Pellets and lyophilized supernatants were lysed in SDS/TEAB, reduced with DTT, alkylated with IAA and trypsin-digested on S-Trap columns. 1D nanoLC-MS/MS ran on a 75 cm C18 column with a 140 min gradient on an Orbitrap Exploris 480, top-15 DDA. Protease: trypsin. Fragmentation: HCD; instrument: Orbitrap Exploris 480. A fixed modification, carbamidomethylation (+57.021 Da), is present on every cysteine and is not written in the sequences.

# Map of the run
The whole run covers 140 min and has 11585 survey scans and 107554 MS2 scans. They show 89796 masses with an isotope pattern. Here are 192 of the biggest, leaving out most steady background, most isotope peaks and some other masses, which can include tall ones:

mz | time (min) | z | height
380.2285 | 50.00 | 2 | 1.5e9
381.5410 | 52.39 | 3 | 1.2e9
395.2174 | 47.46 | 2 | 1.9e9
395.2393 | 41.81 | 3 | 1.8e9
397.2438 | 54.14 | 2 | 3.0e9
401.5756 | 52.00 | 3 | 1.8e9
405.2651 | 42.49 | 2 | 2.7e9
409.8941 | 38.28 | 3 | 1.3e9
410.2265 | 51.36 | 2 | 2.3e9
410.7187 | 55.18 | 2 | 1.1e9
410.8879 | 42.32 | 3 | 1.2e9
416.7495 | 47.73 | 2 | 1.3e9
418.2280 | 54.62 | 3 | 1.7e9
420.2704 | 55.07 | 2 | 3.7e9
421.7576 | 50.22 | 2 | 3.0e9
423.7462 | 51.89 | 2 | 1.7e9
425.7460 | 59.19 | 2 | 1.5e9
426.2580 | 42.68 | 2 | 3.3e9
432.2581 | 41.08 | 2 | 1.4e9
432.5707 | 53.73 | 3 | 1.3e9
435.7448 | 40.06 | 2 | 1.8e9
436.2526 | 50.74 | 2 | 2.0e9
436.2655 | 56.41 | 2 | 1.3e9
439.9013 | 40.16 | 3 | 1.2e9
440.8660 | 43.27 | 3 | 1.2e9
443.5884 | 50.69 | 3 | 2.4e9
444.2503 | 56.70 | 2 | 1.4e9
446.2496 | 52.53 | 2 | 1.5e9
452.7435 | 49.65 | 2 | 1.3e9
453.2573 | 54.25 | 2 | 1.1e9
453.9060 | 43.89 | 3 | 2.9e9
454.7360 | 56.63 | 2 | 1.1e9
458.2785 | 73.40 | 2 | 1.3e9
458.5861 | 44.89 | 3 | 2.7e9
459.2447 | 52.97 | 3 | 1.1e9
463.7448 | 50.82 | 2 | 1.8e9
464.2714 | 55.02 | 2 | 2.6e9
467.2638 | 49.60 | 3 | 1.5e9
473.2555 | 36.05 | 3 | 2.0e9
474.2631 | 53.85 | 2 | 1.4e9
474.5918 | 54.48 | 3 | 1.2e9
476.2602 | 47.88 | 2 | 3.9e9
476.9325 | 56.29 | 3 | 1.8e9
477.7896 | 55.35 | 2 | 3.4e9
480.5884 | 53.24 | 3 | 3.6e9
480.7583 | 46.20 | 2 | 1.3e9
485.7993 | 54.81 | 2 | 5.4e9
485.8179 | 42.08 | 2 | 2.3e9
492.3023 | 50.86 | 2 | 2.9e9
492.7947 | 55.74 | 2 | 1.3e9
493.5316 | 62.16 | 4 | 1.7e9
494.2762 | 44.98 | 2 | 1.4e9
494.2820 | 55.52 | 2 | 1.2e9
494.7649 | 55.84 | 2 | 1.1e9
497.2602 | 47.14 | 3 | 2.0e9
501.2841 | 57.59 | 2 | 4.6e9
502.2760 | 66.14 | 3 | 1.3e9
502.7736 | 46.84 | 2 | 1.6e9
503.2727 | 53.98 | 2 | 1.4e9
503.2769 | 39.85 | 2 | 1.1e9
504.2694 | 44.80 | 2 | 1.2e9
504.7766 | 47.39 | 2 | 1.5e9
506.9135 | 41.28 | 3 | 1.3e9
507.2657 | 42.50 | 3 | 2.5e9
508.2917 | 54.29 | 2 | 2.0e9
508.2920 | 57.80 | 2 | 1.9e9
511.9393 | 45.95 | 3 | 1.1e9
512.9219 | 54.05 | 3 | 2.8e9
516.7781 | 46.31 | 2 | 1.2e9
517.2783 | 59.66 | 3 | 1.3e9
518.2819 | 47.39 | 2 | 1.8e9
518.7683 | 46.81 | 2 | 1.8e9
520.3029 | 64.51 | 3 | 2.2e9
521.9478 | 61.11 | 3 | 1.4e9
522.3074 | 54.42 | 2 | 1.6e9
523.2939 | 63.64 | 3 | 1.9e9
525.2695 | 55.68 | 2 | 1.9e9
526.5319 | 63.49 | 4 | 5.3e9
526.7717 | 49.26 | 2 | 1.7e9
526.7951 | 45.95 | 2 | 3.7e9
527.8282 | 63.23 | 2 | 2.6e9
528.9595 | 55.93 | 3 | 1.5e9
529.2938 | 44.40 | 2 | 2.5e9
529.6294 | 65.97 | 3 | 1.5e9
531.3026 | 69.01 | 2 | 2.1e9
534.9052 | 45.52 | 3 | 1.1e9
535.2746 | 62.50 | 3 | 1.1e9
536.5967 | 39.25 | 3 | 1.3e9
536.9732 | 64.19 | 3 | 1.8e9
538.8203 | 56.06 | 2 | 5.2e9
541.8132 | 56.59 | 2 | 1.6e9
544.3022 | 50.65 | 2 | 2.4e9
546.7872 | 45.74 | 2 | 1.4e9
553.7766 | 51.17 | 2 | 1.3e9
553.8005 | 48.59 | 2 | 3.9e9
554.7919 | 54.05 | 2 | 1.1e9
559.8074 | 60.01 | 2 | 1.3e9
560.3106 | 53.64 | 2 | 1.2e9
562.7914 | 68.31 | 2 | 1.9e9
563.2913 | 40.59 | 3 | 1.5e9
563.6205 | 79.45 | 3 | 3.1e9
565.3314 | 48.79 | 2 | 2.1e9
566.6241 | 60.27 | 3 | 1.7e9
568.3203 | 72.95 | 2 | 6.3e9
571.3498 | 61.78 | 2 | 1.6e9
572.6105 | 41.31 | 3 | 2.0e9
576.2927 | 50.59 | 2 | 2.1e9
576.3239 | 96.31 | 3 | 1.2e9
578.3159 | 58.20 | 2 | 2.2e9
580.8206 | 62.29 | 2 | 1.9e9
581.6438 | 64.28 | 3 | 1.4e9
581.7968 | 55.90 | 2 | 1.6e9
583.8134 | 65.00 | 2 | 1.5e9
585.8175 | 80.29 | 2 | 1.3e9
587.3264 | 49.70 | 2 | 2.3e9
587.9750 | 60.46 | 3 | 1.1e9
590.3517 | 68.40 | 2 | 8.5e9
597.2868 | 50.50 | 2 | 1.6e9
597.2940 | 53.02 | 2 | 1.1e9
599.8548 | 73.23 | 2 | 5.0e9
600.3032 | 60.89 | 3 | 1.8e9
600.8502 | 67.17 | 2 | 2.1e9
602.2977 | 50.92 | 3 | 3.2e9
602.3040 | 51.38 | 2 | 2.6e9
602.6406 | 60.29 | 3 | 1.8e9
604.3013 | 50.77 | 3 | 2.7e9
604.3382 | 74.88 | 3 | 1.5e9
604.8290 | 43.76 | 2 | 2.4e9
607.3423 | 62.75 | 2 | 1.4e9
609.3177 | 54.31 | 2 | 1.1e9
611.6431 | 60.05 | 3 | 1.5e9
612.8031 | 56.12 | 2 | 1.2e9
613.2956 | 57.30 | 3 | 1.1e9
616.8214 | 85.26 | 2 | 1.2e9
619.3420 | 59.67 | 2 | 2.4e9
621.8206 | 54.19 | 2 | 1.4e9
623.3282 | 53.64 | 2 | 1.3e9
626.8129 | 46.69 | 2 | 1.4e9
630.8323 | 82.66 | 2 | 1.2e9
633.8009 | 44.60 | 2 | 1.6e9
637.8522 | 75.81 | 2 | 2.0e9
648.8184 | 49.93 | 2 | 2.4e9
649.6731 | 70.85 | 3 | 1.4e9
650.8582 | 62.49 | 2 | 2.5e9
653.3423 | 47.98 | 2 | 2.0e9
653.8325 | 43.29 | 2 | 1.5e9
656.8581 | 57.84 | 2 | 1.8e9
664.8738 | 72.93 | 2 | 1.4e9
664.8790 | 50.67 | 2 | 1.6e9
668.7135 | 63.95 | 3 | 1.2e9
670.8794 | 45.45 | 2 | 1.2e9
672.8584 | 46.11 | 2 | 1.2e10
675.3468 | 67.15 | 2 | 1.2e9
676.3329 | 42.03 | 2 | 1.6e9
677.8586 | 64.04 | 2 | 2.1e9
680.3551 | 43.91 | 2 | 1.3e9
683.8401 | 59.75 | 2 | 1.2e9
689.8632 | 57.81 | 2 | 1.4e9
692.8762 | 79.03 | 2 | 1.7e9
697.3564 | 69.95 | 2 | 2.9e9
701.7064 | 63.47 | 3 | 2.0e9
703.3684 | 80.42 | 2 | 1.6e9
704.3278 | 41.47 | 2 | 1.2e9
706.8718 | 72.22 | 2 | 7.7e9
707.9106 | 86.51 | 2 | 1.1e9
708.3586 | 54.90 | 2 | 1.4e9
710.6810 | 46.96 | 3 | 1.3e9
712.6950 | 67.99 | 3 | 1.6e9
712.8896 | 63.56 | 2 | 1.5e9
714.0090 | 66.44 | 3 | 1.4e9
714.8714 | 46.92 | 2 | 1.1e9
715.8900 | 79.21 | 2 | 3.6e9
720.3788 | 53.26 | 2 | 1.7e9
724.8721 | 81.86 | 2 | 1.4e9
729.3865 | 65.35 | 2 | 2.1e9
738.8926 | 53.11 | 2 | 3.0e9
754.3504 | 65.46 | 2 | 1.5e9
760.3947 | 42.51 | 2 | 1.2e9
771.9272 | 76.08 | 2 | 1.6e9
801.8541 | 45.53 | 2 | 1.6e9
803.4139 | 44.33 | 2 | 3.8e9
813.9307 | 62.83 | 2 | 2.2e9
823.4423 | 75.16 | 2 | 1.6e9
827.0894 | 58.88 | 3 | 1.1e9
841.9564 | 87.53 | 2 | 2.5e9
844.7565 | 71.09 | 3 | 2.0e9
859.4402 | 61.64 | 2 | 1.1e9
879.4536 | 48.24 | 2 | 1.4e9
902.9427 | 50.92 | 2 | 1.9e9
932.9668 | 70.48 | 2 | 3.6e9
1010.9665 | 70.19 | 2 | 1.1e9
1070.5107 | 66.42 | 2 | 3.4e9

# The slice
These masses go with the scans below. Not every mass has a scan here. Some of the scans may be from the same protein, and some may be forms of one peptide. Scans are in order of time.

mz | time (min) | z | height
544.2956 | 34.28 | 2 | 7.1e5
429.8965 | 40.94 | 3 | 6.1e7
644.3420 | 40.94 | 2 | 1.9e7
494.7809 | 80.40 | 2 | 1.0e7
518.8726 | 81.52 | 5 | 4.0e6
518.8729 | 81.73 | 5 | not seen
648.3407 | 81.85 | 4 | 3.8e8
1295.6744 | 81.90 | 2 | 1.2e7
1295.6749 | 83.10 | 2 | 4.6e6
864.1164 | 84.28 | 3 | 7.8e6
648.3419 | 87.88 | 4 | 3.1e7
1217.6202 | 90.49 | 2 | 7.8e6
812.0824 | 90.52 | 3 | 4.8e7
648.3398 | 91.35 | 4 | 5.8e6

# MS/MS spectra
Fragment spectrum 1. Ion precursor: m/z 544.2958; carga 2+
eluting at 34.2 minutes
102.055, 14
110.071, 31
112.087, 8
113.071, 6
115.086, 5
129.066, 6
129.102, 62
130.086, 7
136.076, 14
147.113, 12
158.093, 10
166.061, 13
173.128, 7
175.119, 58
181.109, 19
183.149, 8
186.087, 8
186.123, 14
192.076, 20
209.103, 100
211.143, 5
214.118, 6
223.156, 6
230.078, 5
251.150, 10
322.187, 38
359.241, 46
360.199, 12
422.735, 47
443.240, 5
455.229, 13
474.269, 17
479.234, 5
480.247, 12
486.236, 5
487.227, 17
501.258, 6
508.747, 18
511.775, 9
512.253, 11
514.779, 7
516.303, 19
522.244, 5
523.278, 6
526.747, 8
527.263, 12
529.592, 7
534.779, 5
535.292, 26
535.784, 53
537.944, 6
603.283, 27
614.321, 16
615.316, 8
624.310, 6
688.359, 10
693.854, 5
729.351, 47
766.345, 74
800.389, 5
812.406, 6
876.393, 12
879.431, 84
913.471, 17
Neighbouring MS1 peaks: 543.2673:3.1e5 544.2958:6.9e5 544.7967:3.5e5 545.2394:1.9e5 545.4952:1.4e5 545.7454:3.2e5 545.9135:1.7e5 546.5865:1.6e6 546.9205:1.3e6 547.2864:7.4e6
Peaks accounted for: 175.119 -> y1 | 535.784 -> precursor-NH3(2+) | 729.351 -> b6 | 422.735 -> y7(2+) | 359.241 -> y3 | 535.292 -> precursor-H2O(2+) | 474.269 -> y4 | 913.471 -> b8 | 614.321 -> b5 | 480.247 -> y8(2+) | 688.359 -> y6 | 158.093 -> y1-NH3 | 112.087 -> imm. R-NH3 | 800.389 -> b7
Peptide call: KDRVDDALR
Probability: 99%

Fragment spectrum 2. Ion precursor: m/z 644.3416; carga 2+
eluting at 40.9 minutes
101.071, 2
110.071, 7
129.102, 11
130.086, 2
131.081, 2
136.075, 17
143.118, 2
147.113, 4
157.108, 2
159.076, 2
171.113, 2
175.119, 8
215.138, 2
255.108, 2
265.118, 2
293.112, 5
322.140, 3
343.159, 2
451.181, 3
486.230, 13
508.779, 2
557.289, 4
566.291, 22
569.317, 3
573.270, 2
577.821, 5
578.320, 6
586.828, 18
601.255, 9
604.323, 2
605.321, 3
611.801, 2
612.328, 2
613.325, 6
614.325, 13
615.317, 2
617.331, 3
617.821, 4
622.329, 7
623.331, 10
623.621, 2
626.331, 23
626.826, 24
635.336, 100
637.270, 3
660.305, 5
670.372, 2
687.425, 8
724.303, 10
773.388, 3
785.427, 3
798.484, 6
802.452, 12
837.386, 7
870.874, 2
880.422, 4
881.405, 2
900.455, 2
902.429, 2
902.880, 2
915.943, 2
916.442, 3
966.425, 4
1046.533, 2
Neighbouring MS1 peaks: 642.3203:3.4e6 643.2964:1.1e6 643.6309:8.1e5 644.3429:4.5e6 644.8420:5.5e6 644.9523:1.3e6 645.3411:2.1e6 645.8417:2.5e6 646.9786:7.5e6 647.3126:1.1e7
Peaks accounted for: 635.336 -> precursor-H2O(2+) | 586.828 -> y10(2+) | 486.230 -> b4 | 802.452 -> y7 | 601.255 -> b5 | 687.425 -> y6 | 175.119 -> y1 | 578.320 -> y10-NH3(2+) | 577.821 -> y10-H2O(2+) | 557.289 -> b10(2+) | 785.427 -> y7-NH3 | 157.108 -> y1-H2O | 255.108 -> b2-NH3 | 508.779 -> y9(2+) | 900.455 -> y8-NH3
Peptide call: DRVDDALRATR
Probability: 99%

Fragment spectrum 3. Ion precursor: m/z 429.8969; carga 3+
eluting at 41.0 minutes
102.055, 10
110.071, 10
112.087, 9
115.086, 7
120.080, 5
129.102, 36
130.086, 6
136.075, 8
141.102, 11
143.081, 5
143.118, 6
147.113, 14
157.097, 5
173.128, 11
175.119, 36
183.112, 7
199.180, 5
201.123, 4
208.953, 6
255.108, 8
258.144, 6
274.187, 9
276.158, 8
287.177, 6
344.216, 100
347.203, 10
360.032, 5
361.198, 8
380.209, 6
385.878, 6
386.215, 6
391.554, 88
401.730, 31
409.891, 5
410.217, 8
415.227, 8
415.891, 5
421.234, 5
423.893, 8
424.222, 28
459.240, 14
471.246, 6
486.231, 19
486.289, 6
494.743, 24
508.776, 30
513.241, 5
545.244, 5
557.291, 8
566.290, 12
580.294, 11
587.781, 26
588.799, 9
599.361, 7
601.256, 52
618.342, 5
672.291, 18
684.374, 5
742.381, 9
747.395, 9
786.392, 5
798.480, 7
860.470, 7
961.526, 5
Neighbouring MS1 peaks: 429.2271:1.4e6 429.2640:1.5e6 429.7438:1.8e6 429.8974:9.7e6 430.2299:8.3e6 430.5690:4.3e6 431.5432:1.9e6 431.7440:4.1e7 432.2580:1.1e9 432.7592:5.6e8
The same neutral mass as scan 2, at another charge and at about the same time. The peaks in common include that scan's b4, b5, b10(2+), y1 and y9(2+).
Peaks accounted for: 344.216 -> y6(2+) | 391.554 -> y10(3+) | 601.256 -> b5 | 175.119 -> y1 | 401.730 -> y7(2+) | 508.776 -> y9(2+) | 424.222 -> precursor-NH3(3+) | 486.231 -> b4 | 672.291 -> b6 | 459.240 -> y8(2+) | 347.203 -> y3 | 112.087 -> imm. R-NH3 | 255.108 -> b2-NH3 | 557.291 -> b10(2+) | 423.893 -> precursor-H2O(3+) | 599.361 -> y5-NH3 | 471.246 -> b8(2+)
Peptide call: DRVDDALRATR
Probability: 99%

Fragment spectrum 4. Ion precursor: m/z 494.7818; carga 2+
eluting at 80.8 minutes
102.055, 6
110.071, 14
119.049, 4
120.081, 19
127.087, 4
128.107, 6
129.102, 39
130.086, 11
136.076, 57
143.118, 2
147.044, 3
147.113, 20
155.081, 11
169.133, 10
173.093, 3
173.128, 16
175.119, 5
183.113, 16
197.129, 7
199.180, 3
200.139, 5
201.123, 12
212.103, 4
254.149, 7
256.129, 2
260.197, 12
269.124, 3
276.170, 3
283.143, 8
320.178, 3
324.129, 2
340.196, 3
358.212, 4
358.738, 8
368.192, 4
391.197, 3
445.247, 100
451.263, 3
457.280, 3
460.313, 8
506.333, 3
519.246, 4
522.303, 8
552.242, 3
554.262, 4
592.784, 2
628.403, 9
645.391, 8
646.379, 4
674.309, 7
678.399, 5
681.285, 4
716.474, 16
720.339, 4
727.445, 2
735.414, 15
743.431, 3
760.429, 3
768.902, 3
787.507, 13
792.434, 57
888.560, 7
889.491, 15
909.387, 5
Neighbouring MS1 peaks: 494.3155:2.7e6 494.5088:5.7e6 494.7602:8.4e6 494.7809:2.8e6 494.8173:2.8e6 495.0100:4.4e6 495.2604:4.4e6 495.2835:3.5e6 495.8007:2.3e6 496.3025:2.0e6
Peaks accounted for: 445.247 -> y9(2+) | 792.434 -> y8 | 136.076 -> imm. Y | 889.491 -> y9 | 735.414 -> y7 | 155.081 -> internal PG | 169.133 -> a2 | 522.303 -> y4 | 254.149 -> b3 | 197.129 -> b2 | 678.399 -> y6 | 175.119 -> y1 | 368.192 -> b5 | 127.087 -> internal PG-CO | 212.103 -> internal PGG | 451.263 -> y3 | 391.197 -> internal GVAY | 340.196 -> a5 | 269.124 -> internal PGGG
Peptide call: VPGGGVAYIR
Probability: 99%

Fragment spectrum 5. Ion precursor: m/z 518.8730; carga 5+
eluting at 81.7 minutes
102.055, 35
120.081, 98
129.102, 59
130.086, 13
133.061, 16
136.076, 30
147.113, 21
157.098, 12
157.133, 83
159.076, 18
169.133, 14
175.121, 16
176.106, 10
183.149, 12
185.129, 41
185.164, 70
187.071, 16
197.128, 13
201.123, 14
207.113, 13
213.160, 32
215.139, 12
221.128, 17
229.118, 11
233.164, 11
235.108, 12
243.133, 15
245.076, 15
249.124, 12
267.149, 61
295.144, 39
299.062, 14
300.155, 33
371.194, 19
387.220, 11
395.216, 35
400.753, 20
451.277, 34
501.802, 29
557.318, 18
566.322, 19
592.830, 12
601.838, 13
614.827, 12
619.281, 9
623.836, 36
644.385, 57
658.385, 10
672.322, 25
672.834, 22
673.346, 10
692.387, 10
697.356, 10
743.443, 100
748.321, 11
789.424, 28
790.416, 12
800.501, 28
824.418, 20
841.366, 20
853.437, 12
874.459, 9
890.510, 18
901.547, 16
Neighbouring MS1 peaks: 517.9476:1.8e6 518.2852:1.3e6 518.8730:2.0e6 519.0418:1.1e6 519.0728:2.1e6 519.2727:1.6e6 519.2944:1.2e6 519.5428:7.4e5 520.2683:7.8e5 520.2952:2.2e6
Peaks accounted for: 120.081 -> imm. F | 157.133 -> a2 | 185.129 -> b2 | 623.836 -> y11(2+) | 102.055 -> imm. E | 451.277 -> y8(2+) | 300.155 -> b3 | 501.802 -> y9(2+) | 800.501 -> y7 | 400.753 -> y7(2+) | 371.194 -> b4 | 566.322 -> y10(2+) | 557.318 -> y10-H2O(2+) | 175.121 -> y1 | 901.547 -> y8 | 614.827 -> y11-H2O(2+)
Peptide call: ALDALEGFKGDNIDETTGVDIIKR
Probability: 90%

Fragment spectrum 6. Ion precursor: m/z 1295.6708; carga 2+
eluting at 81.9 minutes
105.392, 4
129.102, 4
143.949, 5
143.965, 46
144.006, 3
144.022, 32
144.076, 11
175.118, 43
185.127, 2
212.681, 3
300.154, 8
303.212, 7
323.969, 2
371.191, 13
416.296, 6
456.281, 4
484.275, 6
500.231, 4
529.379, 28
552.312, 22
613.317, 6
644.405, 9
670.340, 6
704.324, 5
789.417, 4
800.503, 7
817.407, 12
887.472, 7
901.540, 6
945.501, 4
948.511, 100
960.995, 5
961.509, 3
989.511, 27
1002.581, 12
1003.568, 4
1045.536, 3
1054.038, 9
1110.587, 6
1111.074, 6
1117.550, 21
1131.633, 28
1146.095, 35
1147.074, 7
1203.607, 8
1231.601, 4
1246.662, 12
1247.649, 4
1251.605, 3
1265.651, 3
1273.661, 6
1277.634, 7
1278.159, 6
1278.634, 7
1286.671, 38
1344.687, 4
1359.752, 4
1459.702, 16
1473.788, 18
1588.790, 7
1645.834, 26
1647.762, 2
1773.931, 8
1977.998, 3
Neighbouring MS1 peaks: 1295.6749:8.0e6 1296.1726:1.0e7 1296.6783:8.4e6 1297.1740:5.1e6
Same neutral mass as scan 5, in a different charge state and at about the same time. Shared peaks include scan 5's b2, b3, b4, y1, y7 and y8.
Peaks accounted for: 175.118 -> y1 | 1286.671 -> precursor-H2O(2+) | 1146.095 -> y21(2+) | 1131.633 -> y10 | 529.379 -> y4 | 989.511 -> y18(2+) | 1645.834 -> y15 | 1117.550 -> b11 | 1473.788 -> y13 | 1459.702 -> b14 | 371.191 -> b4 | 817.407 -> b8 | 1246.662 -> y11 | 1002.581 -> y9 | 1054.038 -> y19(2+) | 644.405 -> y5 | 1773.931 -> y16 | 300.154 -> b3 | 1203.607 -> y22(2+) | 303.212 -> y2 | 800.503 -> y7 | 887.472 -> y16(2+) | 484.275 -> b5 | 613.317 -> b6 | 670.340 -> b7 | 416.296 -> y3 | 1110.587 -> y20(2+) | 901.540 -> y8 | 960.995 -> y17(2+) | 945.501 -> b9 | 1344.687 -> b13 | 1231.601 -> b12 | 456.281 -> a5 | 1359.752 -> y12 | 789.417 -> a8 | 1977.998 -> y18 | 185.127 -> b2
Peptide call: ALDALEGFKGDNIDETTGVDIIKR
Probability: 99%

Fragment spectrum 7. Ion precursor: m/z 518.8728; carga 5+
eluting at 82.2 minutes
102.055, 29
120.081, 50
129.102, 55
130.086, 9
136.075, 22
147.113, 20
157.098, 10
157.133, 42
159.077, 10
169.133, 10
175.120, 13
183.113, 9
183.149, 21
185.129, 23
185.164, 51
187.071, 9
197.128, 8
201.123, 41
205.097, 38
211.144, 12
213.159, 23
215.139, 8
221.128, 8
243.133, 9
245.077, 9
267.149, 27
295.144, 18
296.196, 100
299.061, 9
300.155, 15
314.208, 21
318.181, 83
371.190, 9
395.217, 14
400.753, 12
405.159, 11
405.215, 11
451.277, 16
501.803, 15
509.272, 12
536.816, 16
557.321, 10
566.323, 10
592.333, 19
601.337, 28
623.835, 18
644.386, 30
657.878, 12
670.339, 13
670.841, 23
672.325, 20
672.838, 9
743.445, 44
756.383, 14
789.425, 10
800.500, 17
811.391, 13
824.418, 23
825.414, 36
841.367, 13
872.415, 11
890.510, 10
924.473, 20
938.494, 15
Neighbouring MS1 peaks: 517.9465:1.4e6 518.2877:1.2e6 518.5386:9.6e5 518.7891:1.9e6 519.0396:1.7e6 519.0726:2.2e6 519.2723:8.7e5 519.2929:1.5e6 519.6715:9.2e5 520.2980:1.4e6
Same neutral mass as scan 6, in a different charge state and at about the same time. Shared peaks include scan 6's b2, b3, b4, b7, y1 and y7.
Peaks accounted for: 120.081 -> imm. F | 157.133 -> a2 | 102.055 -> imm. E | 185.129 -> b2 | 623.835 -> y11(2+) | 800.500 -> y7 | 451.277 -> y8(2+) | 300.155 -> b3 | 501.803 -> y9(2+) | 670.339 -> b7 | 175.120 -> y1 | 400.753 -> y7(2+) | 566.323 -> y10(2+) | 557.321 -> y10-H2O(2+) | 371.190 -> b4 | 672.838 -> b13(2+)
Peptide call: ALDALEGFKGDNIDETTGVDIIKR
Probability: 90%

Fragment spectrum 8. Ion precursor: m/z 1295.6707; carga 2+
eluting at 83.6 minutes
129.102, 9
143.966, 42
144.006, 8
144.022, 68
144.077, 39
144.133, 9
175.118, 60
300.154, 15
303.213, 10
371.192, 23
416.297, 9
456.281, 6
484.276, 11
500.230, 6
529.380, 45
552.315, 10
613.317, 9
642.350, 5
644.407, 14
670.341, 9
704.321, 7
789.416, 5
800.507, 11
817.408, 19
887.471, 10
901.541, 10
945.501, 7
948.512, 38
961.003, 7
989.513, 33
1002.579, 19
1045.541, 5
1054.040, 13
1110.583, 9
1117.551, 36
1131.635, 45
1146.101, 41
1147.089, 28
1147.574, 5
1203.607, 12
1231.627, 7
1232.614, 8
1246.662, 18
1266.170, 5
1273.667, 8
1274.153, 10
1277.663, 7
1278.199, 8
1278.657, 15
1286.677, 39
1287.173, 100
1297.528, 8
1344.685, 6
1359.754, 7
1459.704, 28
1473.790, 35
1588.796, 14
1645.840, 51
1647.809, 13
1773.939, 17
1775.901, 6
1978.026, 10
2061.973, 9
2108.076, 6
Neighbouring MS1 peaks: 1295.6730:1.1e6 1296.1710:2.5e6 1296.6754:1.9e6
The same precursor as scan 6, but 2 min later. Recurring here: that scan's y16(2+), y17(2+), y18, y18(2+), y19(2+), y20(2+), y21(2+) and y22(2+).
Peaks accounted for: 1287.173 -> precursor-H2O(2+) 13C | 175.118 -> y1 | 1645.840 -> y15 | 1131.635 -> y10 | 529.380 -> y4 | 1146.101 -> y21(2+) | 1286.677 -> precursor-H2O(2+) | 1117.551 -> b11 | 1473.790 -> y13 | 989.513 -> y18(2+) | 1459.704 -> b14 | 371.192 -> b4 | 817.408 -> b8 | 1246.662 -> y11 | 1773.939 -> y16 | 300.154 -> b3 | 644.407 -> y5 | 1054.040 -> y19(2+) | 1203.607 -> y22(2+) | 484.276 -> b5 | 800.507 -> y7 | 303.213 -> y2 | 1978.026 -> y18 | 887.471 -> y16(2+) | 901.541 -> y8 | 670.341 -> b7 | 416.297 -> y3 | 613.317 -> b6 | 2061.973 -> b20 | 1110.583 -> y20(2+) | 961.003 -> y17(2+) | 1359.754 -> y12 | 945.501 -> b9 | 1344.685 -> b13 | 456.281 -> a5 | 789.416 -> a8
Peptide call: ALDALEGFKGDNIDETTGVDIIKR
Probability: 99%

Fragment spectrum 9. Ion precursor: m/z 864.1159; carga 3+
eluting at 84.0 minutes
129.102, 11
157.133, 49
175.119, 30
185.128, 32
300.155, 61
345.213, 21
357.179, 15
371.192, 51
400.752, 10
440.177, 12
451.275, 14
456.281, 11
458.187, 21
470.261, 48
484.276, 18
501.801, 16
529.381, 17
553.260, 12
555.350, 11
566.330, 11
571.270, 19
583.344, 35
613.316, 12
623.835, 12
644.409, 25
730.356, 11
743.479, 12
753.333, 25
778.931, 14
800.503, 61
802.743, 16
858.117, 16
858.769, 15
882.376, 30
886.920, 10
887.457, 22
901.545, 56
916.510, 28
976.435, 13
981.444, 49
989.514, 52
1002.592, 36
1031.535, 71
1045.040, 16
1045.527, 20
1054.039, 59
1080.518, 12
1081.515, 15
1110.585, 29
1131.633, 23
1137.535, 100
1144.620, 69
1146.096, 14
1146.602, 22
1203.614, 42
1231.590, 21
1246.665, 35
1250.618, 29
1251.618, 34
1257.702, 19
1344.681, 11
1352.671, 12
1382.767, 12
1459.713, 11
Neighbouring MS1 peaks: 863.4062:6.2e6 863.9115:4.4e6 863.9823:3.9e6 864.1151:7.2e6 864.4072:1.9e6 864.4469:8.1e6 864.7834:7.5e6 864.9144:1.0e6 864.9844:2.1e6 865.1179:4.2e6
The same neutral mass as scan 8, in a different charge state and at about the same time. Shared peaks include scan 8's y8, y10, y11, y18(2+), y19(2+), y20(2+), y21(2+) and y22(2+).
Peaks accounted for: 300.155 -> b3 | 800.503 -> y7 | 1054.039 -> y19(2+) | 901.545 -> y8 | 989.514 -> y18(2+) | 371.192 -> b4 | 157.133 -> a2 | 1203.614 -> y22(2+) | 1002.592 -> y9 | 1246.665 -> y11 | 185.128 -> b2 | 175.119 -> y1 | 1110.585 -> y20(2+) | 644.409 -> y5 | 1131.633 -> y10 | 1146.602 -> y21(2+) 13C | 458.187 -> internal DNID | 1231.590 -> b12 | 1045.527 -> y19-NH3(2+) | 484.276 -> b5 | 529.381 -> y4 | 858.117 -> precursor-H2O(3+) | 501.801 -> y9(2+) | 802.743 -> y22(3+) | 1045.040 -> y19-H2O(2+) | 1146.096 -> y21(2+) | 451.275 -> y8(2+) | 613.316 -> b6 | 743.479 -> y6 | 623.835 -> y11(2+) | 1459.713 -> b14 | 456.281 -> a5 | 730.356 -> b14(2+) | 1344.681 -> b13 | 400.752 -> y7(2+) | 886.920 -> b17-H2O(2+)
Peptide call: ALDALEGFKGDNIDETTGVDIIKR
Probability: 99%
Probable second peptide in the scan: GTDTTIGVVEGMQFDR (2+), giving 753.333 -> y6 | 882.376 -> y7 | 981.444 -> y8 | 1080.518 -> y9 | 1137.535 -> y10 | 1250.618 -> y11

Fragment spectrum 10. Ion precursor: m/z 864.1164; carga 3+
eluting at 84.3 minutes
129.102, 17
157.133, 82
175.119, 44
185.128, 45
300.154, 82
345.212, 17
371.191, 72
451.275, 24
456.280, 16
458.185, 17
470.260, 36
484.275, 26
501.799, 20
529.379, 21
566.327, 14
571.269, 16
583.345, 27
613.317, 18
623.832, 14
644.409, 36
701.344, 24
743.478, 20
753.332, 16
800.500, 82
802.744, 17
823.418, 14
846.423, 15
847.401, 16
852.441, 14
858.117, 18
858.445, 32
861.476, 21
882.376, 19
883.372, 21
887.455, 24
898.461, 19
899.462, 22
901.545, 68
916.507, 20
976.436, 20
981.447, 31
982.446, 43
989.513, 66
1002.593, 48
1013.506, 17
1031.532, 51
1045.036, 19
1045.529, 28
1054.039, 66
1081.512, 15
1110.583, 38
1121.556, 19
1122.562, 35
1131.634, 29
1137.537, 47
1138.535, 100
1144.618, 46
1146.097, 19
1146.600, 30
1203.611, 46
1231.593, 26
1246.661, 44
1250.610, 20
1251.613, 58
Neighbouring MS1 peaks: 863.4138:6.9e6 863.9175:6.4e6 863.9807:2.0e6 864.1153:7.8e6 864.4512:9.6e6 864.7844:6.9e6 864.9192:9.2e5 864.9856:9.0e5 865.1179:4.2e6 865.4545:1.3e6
The same neutral mass as scan 7, at another charge, but 2 min later. Shared peaks include scan 7's b2, b3, b4, y1, y7, y8(2+), y9(2+) and y11(2+).
Peaks accounted for: 157.133 -> a2 | 300.154 -> b3 | 800.500 -> y7 | 371.191 -> b4 | 901.545 -> y8 | 1054.039 -> y19(2+) | 989.513 -> y18(2+) | 1002.593 -> y9 | 1203.611 -> y22(2+) | 185.128 -> b2 | 1246.661 -> y11 | 175.119 -> y1 | 1110.583 -> y20(2+) | 644.409 -> y5 | 858.445 -> precursor-NH3(3+) | 1146.600 -> y21(2+) 13C | 1131.634 -> y10 | 1045.529 -> y19-NH3(2+) | 484.275 -> b5 | 1231.593 -> b12 | 451.275 -> y8(2+) | 529.379 -> y4 | 501.799 -> y9(2+) | 743.478 -> y6 | 1045.036 -> y19-H2O(2+) | 1146.097 -> y21(2+) | 858.117 -> precursor-H2O(3+) | 613.317 -> b6 | 458.185 -> internal DNID | 802.744 -> y22(3+) | 456.280 -> a5 | 623.832 -> y11(2+) | 823.418 -> y15(2+)
Peptide call: ALDALEGFKGDNIDETTGVDIIKR
Probability: 99%
Probable second peptide in the scan: GTDTTIGVVEGMQFDR (2+), giving 753.332 -> y6 | 882.376 -> y7 | 981.447 -> y8 | 1137.537 -> y10 | 1250.610 -> y11

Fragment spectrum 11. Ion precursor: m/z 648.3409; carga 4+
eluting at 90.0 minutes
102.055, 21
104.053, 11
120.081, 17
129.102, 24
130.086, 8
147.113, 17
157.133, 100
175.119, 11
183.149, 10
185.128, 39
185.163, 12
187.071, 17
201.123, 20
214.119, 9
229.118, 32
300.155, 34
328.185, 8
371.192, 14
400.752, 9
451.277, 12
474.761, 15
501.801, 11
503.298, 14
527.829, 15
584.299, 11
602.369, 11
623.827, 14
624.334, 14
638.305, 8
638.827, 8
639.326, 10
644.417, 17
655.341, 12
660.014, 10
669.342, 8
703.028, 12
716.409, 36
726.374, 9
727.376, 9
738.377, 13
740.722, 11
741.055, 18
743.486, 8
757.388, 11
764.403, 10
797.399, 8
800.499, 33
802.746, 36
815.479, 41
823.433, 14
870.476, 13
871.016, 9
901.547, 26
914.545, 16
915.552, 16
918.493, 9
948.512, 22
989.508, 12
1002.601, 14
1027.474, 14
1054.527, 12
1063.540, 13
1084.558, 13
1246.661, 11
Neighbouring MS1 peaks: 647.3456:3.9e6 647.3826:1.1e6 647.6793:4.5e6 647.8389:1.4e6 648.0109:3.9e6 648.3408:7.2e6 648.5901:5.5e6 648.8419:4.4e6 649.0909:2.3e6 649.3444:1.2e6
The same neutral mass as scan 5, in a different charge state, but 8 min later. Recurring here: that scan's b4, y1, y7, y7(2+), y8, y8(2+), y9(2+) and y11(2+).
Peaks accounted for: 157.133 -> a2 | 185.128 -> b2 | 802.746 -> y22(3+) | 300.155 -> b3 | 800.499 -> y7 | 901.547 -> y8 | 102.055 -> imm. E | 741.055 -> y20(3+) 13C | 120.081 -> imm. F | 644.417 -> y5 | 187.071 -> internal DA | 823.433 -> y15(2+) | 624.334 -> y11(2+) 13C | 371.192 -> b4 | 623.827 -> y11(2+) | 1002.601 -> y9 | 989.508 -> y18(2+) | 703.028 -> y19(3+) | 451.277 -> y8(2+) | 175.119 -> y1 | 1246.661 -> y11 | 501.801 -> y9(2+) | 740.722 -> y20(3+) | 764.403 -> y21(3+) | 660.014 -> y18(3+) | 400.752 -> y7(2+) | 328.185 -> internal VDI | 743.486 -> y6
Peptide call: ALDALEGFKGDNIDETTGVDIIKR
Probability: 99%
Probable second peptide in the scan: VELQNAANGEVVNVGWIK (3+), giving 147.113 -> y1 | 229.118 -> b2 | 503.298 -> y4 | 602.369 -> y5 | 655.341 -> b6 | 716.409 -> y6 | 726.374 -> b7 | 815.479 -> y7 | 914.545 -> y8

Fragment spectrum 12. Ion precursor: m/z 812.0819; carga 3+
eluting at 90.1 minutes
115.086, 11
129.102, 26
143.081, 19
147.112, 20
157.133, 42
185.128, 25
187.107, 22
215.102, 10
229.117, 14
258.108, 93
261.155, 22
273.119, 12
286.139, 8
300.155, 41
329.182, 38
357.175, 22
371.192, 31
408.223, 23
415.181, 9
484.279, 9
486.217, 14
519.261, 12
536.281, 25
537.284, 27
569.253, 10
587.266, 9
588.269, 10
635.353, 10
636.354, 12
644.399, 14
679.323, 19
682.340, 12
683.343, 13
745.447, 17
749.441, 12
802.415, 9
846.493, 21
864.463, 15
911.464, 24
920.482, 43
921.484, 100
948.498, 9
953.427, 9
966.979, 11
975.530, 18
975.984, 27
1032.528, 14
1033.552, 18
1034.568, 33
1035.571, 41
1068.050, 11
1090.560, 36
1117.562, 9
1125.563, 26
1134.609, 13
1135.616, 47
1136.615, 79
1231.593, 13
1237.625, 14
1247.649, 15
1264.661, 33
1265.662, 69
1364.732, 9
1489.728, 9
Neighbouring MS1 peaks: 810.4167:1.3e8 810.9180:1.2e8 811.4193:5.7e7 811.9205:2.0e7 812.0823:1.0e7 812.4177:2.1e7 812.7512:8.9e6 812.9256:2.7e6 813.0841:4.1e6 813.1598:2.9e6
Relative to scan 9, this peptide measures about 156.10 Da lighter. The peaks in common include scan 9's b2, b3, b4, b5 and b12. Moved by the same mass: that scan's y7 to 644.399 (y6 here), y8 to 745.447 (y7 here), y9 to 846.493 (y8 here), y10 to 975.530 (y9 here), y11 to 1090.560 (y10 here).
Peaks accounted for: 157.133 -> a2 | 300.155 -> b3 | 1090.560 -> y10 | 371.192 -> b4 | 975.984 -> y18(2+) | 1125.563 -> y21(2+) | 129.102 -> y1-H2O | 185.128 -> b2 | 911.464 -> y17(2+) | 846.493 -> y8 | 147.112 -> y1 | 975.530 -> y9 | 745.447 -> y7 | 1032.528 -> y19(2+) | 644.399 -> y6 | 1231.593 -> b12 | 966.979 -> y18-H2O(2+) | 1068.050 -> y20(2+) | 1117.562 -> b11 | 1489.728 -> y14 | 484.279 -> b5
Peptide call: ALDALEGFKGDNIDETTGVDIIK
Probability: 99%

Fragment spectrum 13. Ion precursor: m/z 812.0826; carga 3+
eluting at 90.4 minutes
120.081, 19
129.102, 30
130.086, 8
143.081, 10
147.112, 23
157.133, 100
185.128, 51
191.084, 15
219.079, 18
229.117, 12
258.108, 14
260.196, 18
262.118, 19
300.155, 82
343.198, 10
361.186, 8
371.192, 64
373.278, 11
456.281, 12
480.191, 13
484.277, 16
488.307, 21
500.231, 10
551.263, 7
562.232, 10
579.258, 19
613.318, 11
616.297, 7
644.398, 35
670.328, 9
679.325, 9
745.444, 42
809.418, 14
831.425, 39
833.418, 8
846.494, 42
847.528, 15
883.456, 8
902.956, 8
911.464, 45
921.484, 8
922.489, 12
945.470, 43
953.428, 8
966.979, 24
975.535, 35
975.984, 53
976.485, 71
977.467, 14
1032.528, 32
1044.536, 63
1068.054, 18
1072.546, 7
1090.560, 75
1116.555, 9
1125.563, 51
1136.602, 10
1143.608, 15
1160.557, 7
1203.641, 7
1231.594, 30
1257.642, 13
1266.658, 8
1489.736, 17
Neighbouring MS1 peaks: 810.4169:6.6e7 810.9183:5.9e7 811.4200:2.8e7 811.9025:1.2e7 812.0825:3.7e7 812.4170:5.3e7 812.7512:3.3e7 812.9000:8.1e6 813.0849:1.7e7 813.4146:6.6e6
Same precursor as scan 12 and at about the same time. Recurring here: that scan's y9, y10, y14, y17(2+), y18(2+), y19(2+), y20(2+) and y21(2+).
Peaks accounted for: 157.133 -> a2 | 300.155 -> b3 | 1090.560 -> y10 | 976.485 -> y18(2+) 13C | 371.192 -> b4 | 975.984 -> y18(2+) | 185.128 -> b2 | 1125.563 -> y21(2+) | 911.464 -> y17(2+) | 745.444 -> y7 | 846.494 -> y8 | 644.398 -> y6 | 975.535 -> y9 | 1032.528 -> y19(2+) | 129.102 -> y1-H2O | 1231.594 -> b12 | 966.979 -> y18-H2O(2+) | 147.112 -> y1 | 488.307 -> y4 | 120.081 -> imm. F | 1068.054 -> y20(2+) | 260.196 -> y2 | 1489.736 -> y14 | 484.277 -> b5 | 809.418 -> y15(2+) | 229.117 -> internal LD | 456.281 -> a5 | 373.278 -> y3 | 613.318 -> b6 | 343.198 -> a4 | 1116.555 -> y21-H2O(2+) | 902.956 -> y17-NH3(2+) | 130.086 -> y1-NH3 | 616.297 -> b12(2+) | 1203.641 -> y11 | 1072.546 -> y10-H2O
Peptide call: ALDALEGFKGDNIDETTGVDIIK
Probability: 99%

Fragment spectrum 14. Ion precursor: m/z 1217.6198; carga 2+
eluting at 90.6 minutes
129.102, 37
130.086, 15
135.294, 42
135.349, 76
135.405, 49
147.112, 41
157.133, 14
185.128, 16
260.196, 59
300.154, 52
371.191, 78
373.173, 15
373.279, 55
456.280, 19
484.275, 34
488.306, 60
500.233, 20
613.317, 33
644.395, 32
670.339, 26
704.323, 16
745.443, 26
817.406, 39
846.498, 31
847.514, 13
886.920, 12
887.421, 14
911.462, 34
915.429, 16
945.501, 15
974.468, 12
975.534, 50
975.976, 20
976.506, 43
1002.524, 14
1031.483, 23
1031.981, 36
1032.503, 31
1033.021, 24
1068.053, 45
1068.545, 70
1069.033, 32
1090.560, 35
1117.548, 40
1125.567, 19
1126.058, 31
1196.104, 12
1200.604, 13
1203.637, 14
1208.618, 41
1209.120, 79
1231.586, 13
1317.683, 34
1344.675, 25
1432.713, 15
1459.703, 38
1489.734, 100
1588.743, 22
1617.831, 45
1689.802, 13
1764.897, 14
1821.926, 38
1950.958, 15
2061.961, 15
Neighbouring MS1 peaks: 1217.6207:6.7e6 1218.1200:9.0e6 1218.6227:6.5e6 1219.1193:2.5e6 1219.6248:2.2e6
The same neutral mass as scan 13, in a different charge state and at about the same time. Shared peaks include scan 13's y9, y10, y11, y14, y17(2+), y18(2+), y20(2+) and y21(2+).
Peaks accounted for: 1489.734 -> y14 | 1209.120 -> precursor-H2O(2+) 13C | 371.191 -> b4 | 488.306 -> y4 | 260.196 -> y2 | 373.279 -> y3 | 300.154 -> b3 | 975.534 -> y9 | 1617.831 -> y15 | 1068.053 -> y20(2+) | 1208.618 -> precursor-H2O(2+) | 147.112 -> y1 | 1117.548 -> b11 | 817.406 -> b8 | 1459.703 -> b14 | 1821.926 -> y17 | 129.102 -> y1-H2O | 1031.981 -> b20(2+) 13C | 1090.560 -> y10 | 484.275 -> b5 | 1317.683 -> y12 | 911.462 -> y17(2+) | 613.317 -> b6 | 644.395 -> y6 | 846.498 -> y8 | 670.339 -> b7 | 745.443 -> y7 | 1344.675 -> b13 | 1031.483 -> b20(2+) | 1588.743 -> b15 | 975.976 -> y18(2+) | 1125.567 -> y21(2+) | 456.280 -> a5 | 185.128 -> b2 | 915.429 -> b18-H2O(2+) | 945.501 -> b9 | 1432.713 -> y13 | 373.173 -> internal TGVD | 1950.958 -> y18 | 2061.961 -> b20 | 130.086 -> y1-NH3 | 157.133 -> a2 | 1203.637 -> y11 | 887.421 -> b17-H2O(2+) 13C | 1002.524 -> b10 | 1764.897 -> y16 | 1231.586 -> b12 | 1689.802 -> b16 | 886.920 -> b17-H2O(2+)
Peptide call: ALDALEGFKGDNIDETTGVDIIK
Probability: 99%

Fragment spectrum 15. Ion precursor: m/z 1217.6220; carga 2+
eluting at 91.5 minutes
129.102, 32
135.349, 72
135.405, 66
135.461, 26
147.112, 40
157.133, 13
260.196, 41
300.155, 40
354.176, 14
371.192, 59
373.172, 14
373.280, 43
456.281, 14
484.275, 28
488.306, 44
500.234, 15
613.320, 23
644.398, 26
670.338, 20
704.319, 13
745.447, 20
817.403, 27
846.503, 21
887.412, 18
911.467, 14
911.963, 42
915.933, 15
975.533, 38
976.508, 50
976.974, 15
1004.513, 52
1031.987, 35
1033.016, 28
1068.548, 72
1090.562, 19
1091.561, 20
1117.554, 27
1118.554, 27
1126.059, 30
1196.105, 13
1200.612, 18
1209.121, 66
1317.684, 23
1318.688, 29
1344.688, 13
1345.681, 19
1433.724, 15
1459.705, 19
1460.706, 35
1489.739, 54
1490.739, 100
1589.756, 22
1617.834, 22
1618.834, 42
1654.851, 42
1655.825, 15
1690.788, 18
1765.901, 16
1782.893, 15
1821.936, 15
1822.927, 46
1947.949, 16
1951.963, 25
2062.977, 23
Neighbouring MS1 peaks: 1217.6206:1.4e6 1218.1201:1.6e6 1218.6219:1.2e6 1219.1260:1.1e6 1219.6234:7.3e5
Same neutral mass as scan 13, in a different charge state. The peaks in common include scan 13's y4, y6, y7, y8, y9, y10, y14 and y17(2+).
Peaks accounted for: 1209.121 -> precursor-NH3(2+) | 371.192 -> b4 | 1489.739 -> y14 | 488.306 -> y4 | 373.280 -> y3 | 1618.834 -> y15 13C | 260.196 -> y2 | 300.155 -> b3 | 147.112 -> y1 | 975.533 -> y9 | 129.102 -> y1-H2O | 1318.688 -> y12 13C | 484.275 -> b5 | 1118.554 -> b11 13C | 817.403 -> b8 | 1117.554 -> b11 | 644.398 -> y6 | 1317.684 -> y12 | 613.320 -> b6 | 1617.834 -> y15 | 846.503 -> y8 | 1091.561 -> y10 13C | 670.338 -> b7 | 745.447 -> y7 | 1090.562 -> y10 | 1459.705 -> b14 | 1345.681 -> b13 13C | 887.412 -> b17-NH3(2+) | 915.933 -> b18-NH3(2+) | 1821.936 -> y17 | 373.172 -> internal TGVD | 456.281 -> a5 | 911.467 -> y17(2+) | 157.133 -> a2 | 1344.688 -> b13
Peptide call: ALDALEGFKGDNIDETTGVDIIK
Probability: 99%

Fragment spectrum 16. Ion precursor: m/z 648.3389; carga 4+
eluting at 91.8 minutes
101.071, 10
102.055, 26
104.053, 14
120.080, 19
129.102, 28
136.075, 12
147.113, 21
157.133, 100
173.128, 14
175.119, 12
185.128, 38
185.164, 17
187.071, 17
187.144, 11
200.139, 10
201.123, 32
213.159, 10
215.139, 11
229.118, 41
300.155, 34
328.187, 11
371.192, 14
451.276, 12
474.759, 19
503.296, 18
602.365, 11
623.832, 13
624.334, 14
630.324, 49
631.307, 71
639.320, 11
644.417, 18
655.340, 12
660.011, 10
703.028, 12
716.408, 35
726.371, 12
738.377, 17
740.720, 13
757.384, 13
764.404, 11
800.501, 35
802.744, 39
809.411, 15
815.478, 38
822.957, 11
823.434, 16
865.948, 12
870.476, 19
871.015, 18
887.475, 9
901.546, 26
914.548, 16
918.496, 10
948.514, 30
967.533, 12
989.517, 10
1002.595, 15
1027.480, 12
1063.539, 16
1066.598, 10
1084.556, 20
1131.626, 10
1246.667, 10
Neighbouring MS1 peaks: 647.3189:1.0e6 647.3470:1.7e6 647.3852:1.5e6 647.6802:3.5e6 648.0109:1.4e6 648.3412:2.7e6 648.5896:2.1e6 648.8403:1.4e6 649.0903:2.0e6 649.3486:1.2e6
The same neutral mass as scan 8, at another charge, but 8 min later. The peaks in common include that scan's y1, y5, y7, y8, y10, y11, y16(2+) and y18(2+).
Peaks accounted for: 157.133 -> a2 | 802.744 -> y22(3+) | 185.128 -> b2 | 800.501 -> y7 | 300.155 -> b3 | 901.546 -> y8 | 102.055 -> imm. E | 120.080 -> imm. F | 644.417 -> y5 | 823.434 -> y15(2+) | 1002.595 -> y9 | 624.334 -> y11(2+) 13C | 371.192 -> b4 | 623.832 -> y11(2+) | 740.720 -> y20(3+) | 175.119 -> y1 | 451.276 -> y8(2+) | 703.028 -> y19(3+) | 764.404 -> y21(3+) | 328.187 -> internal VDI | 200.139 -> y3-NH3(2+) | 1131.626 -> y10 | 989.517 -> y18(2+) | 660.011 -> y18(3+) | 1246.667 -> y11 | 887.475 -> y16(2+)
Peptide call: ALDALEGFKGDNIDETTGVDIIKR
Probability: 99%
Probable second peptide in the scan: VELQNAANGEVVNVGWIK (3+), giving 147.113 -> y1 | 229.118 -> b2 | 503.296 -> y4 | 602.365 -> y5 | 655.340 -> b6 | 716.408 -> y6 | 815.478 -> y7 | 914.548 -> y8

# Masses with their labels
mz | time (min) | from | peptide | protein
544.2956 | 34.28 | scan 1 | KDRVDDALR | groL
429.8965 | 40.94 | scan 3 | DRVDDALRATR | groL
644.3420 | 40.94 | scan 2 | DRVDDALRATR | groL
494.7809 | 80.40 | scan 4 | VPGGGVAYIR | groL
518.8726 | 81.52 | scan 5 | ALDALEGFKGDNIDETTGVDIIKR | groL
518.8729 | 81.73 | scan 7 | ALDALEGFKGDNIDETTGVDIIKR | groL
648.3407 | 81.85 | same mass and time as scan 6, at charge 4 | ALDALEGFKGDNIDETTGVDIIKR | groL
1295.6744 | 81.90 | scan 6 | ALDALEGFKGDNIDETTGVDIIKR | groL
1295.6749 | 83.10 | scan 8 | ALDALEGFKGDNIDETTGVDIIKR | groL
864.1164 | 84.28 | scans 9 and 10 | ALDALEGFKGDNIDETTGVDIIKR | groL
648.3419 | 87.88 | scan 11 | ALDALEGFKGDNIDETTGVDIIKR | groL
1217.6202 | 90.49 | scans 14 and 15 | ALDALEGFKGDNIDETTGVDIIK | groL
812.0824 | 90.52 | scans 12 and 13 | ALDALEGFKGDNIDETTGVDIIK | groL
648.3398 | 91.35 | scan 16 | ALDALEGFKGDNIDETTGVDIIKR | groL

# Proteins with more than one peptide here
- Scans 1, 2, 3, 4, 5, 6, 7, 8, 9, 10, 11, 12, 13, 14, 15 and 16: 5 peptides of Chaperonin GroEL (groL, A0A139LU47, Bacteroides intestinalis). These scans cover residues 393-404 and 412-445 of its 545 residues.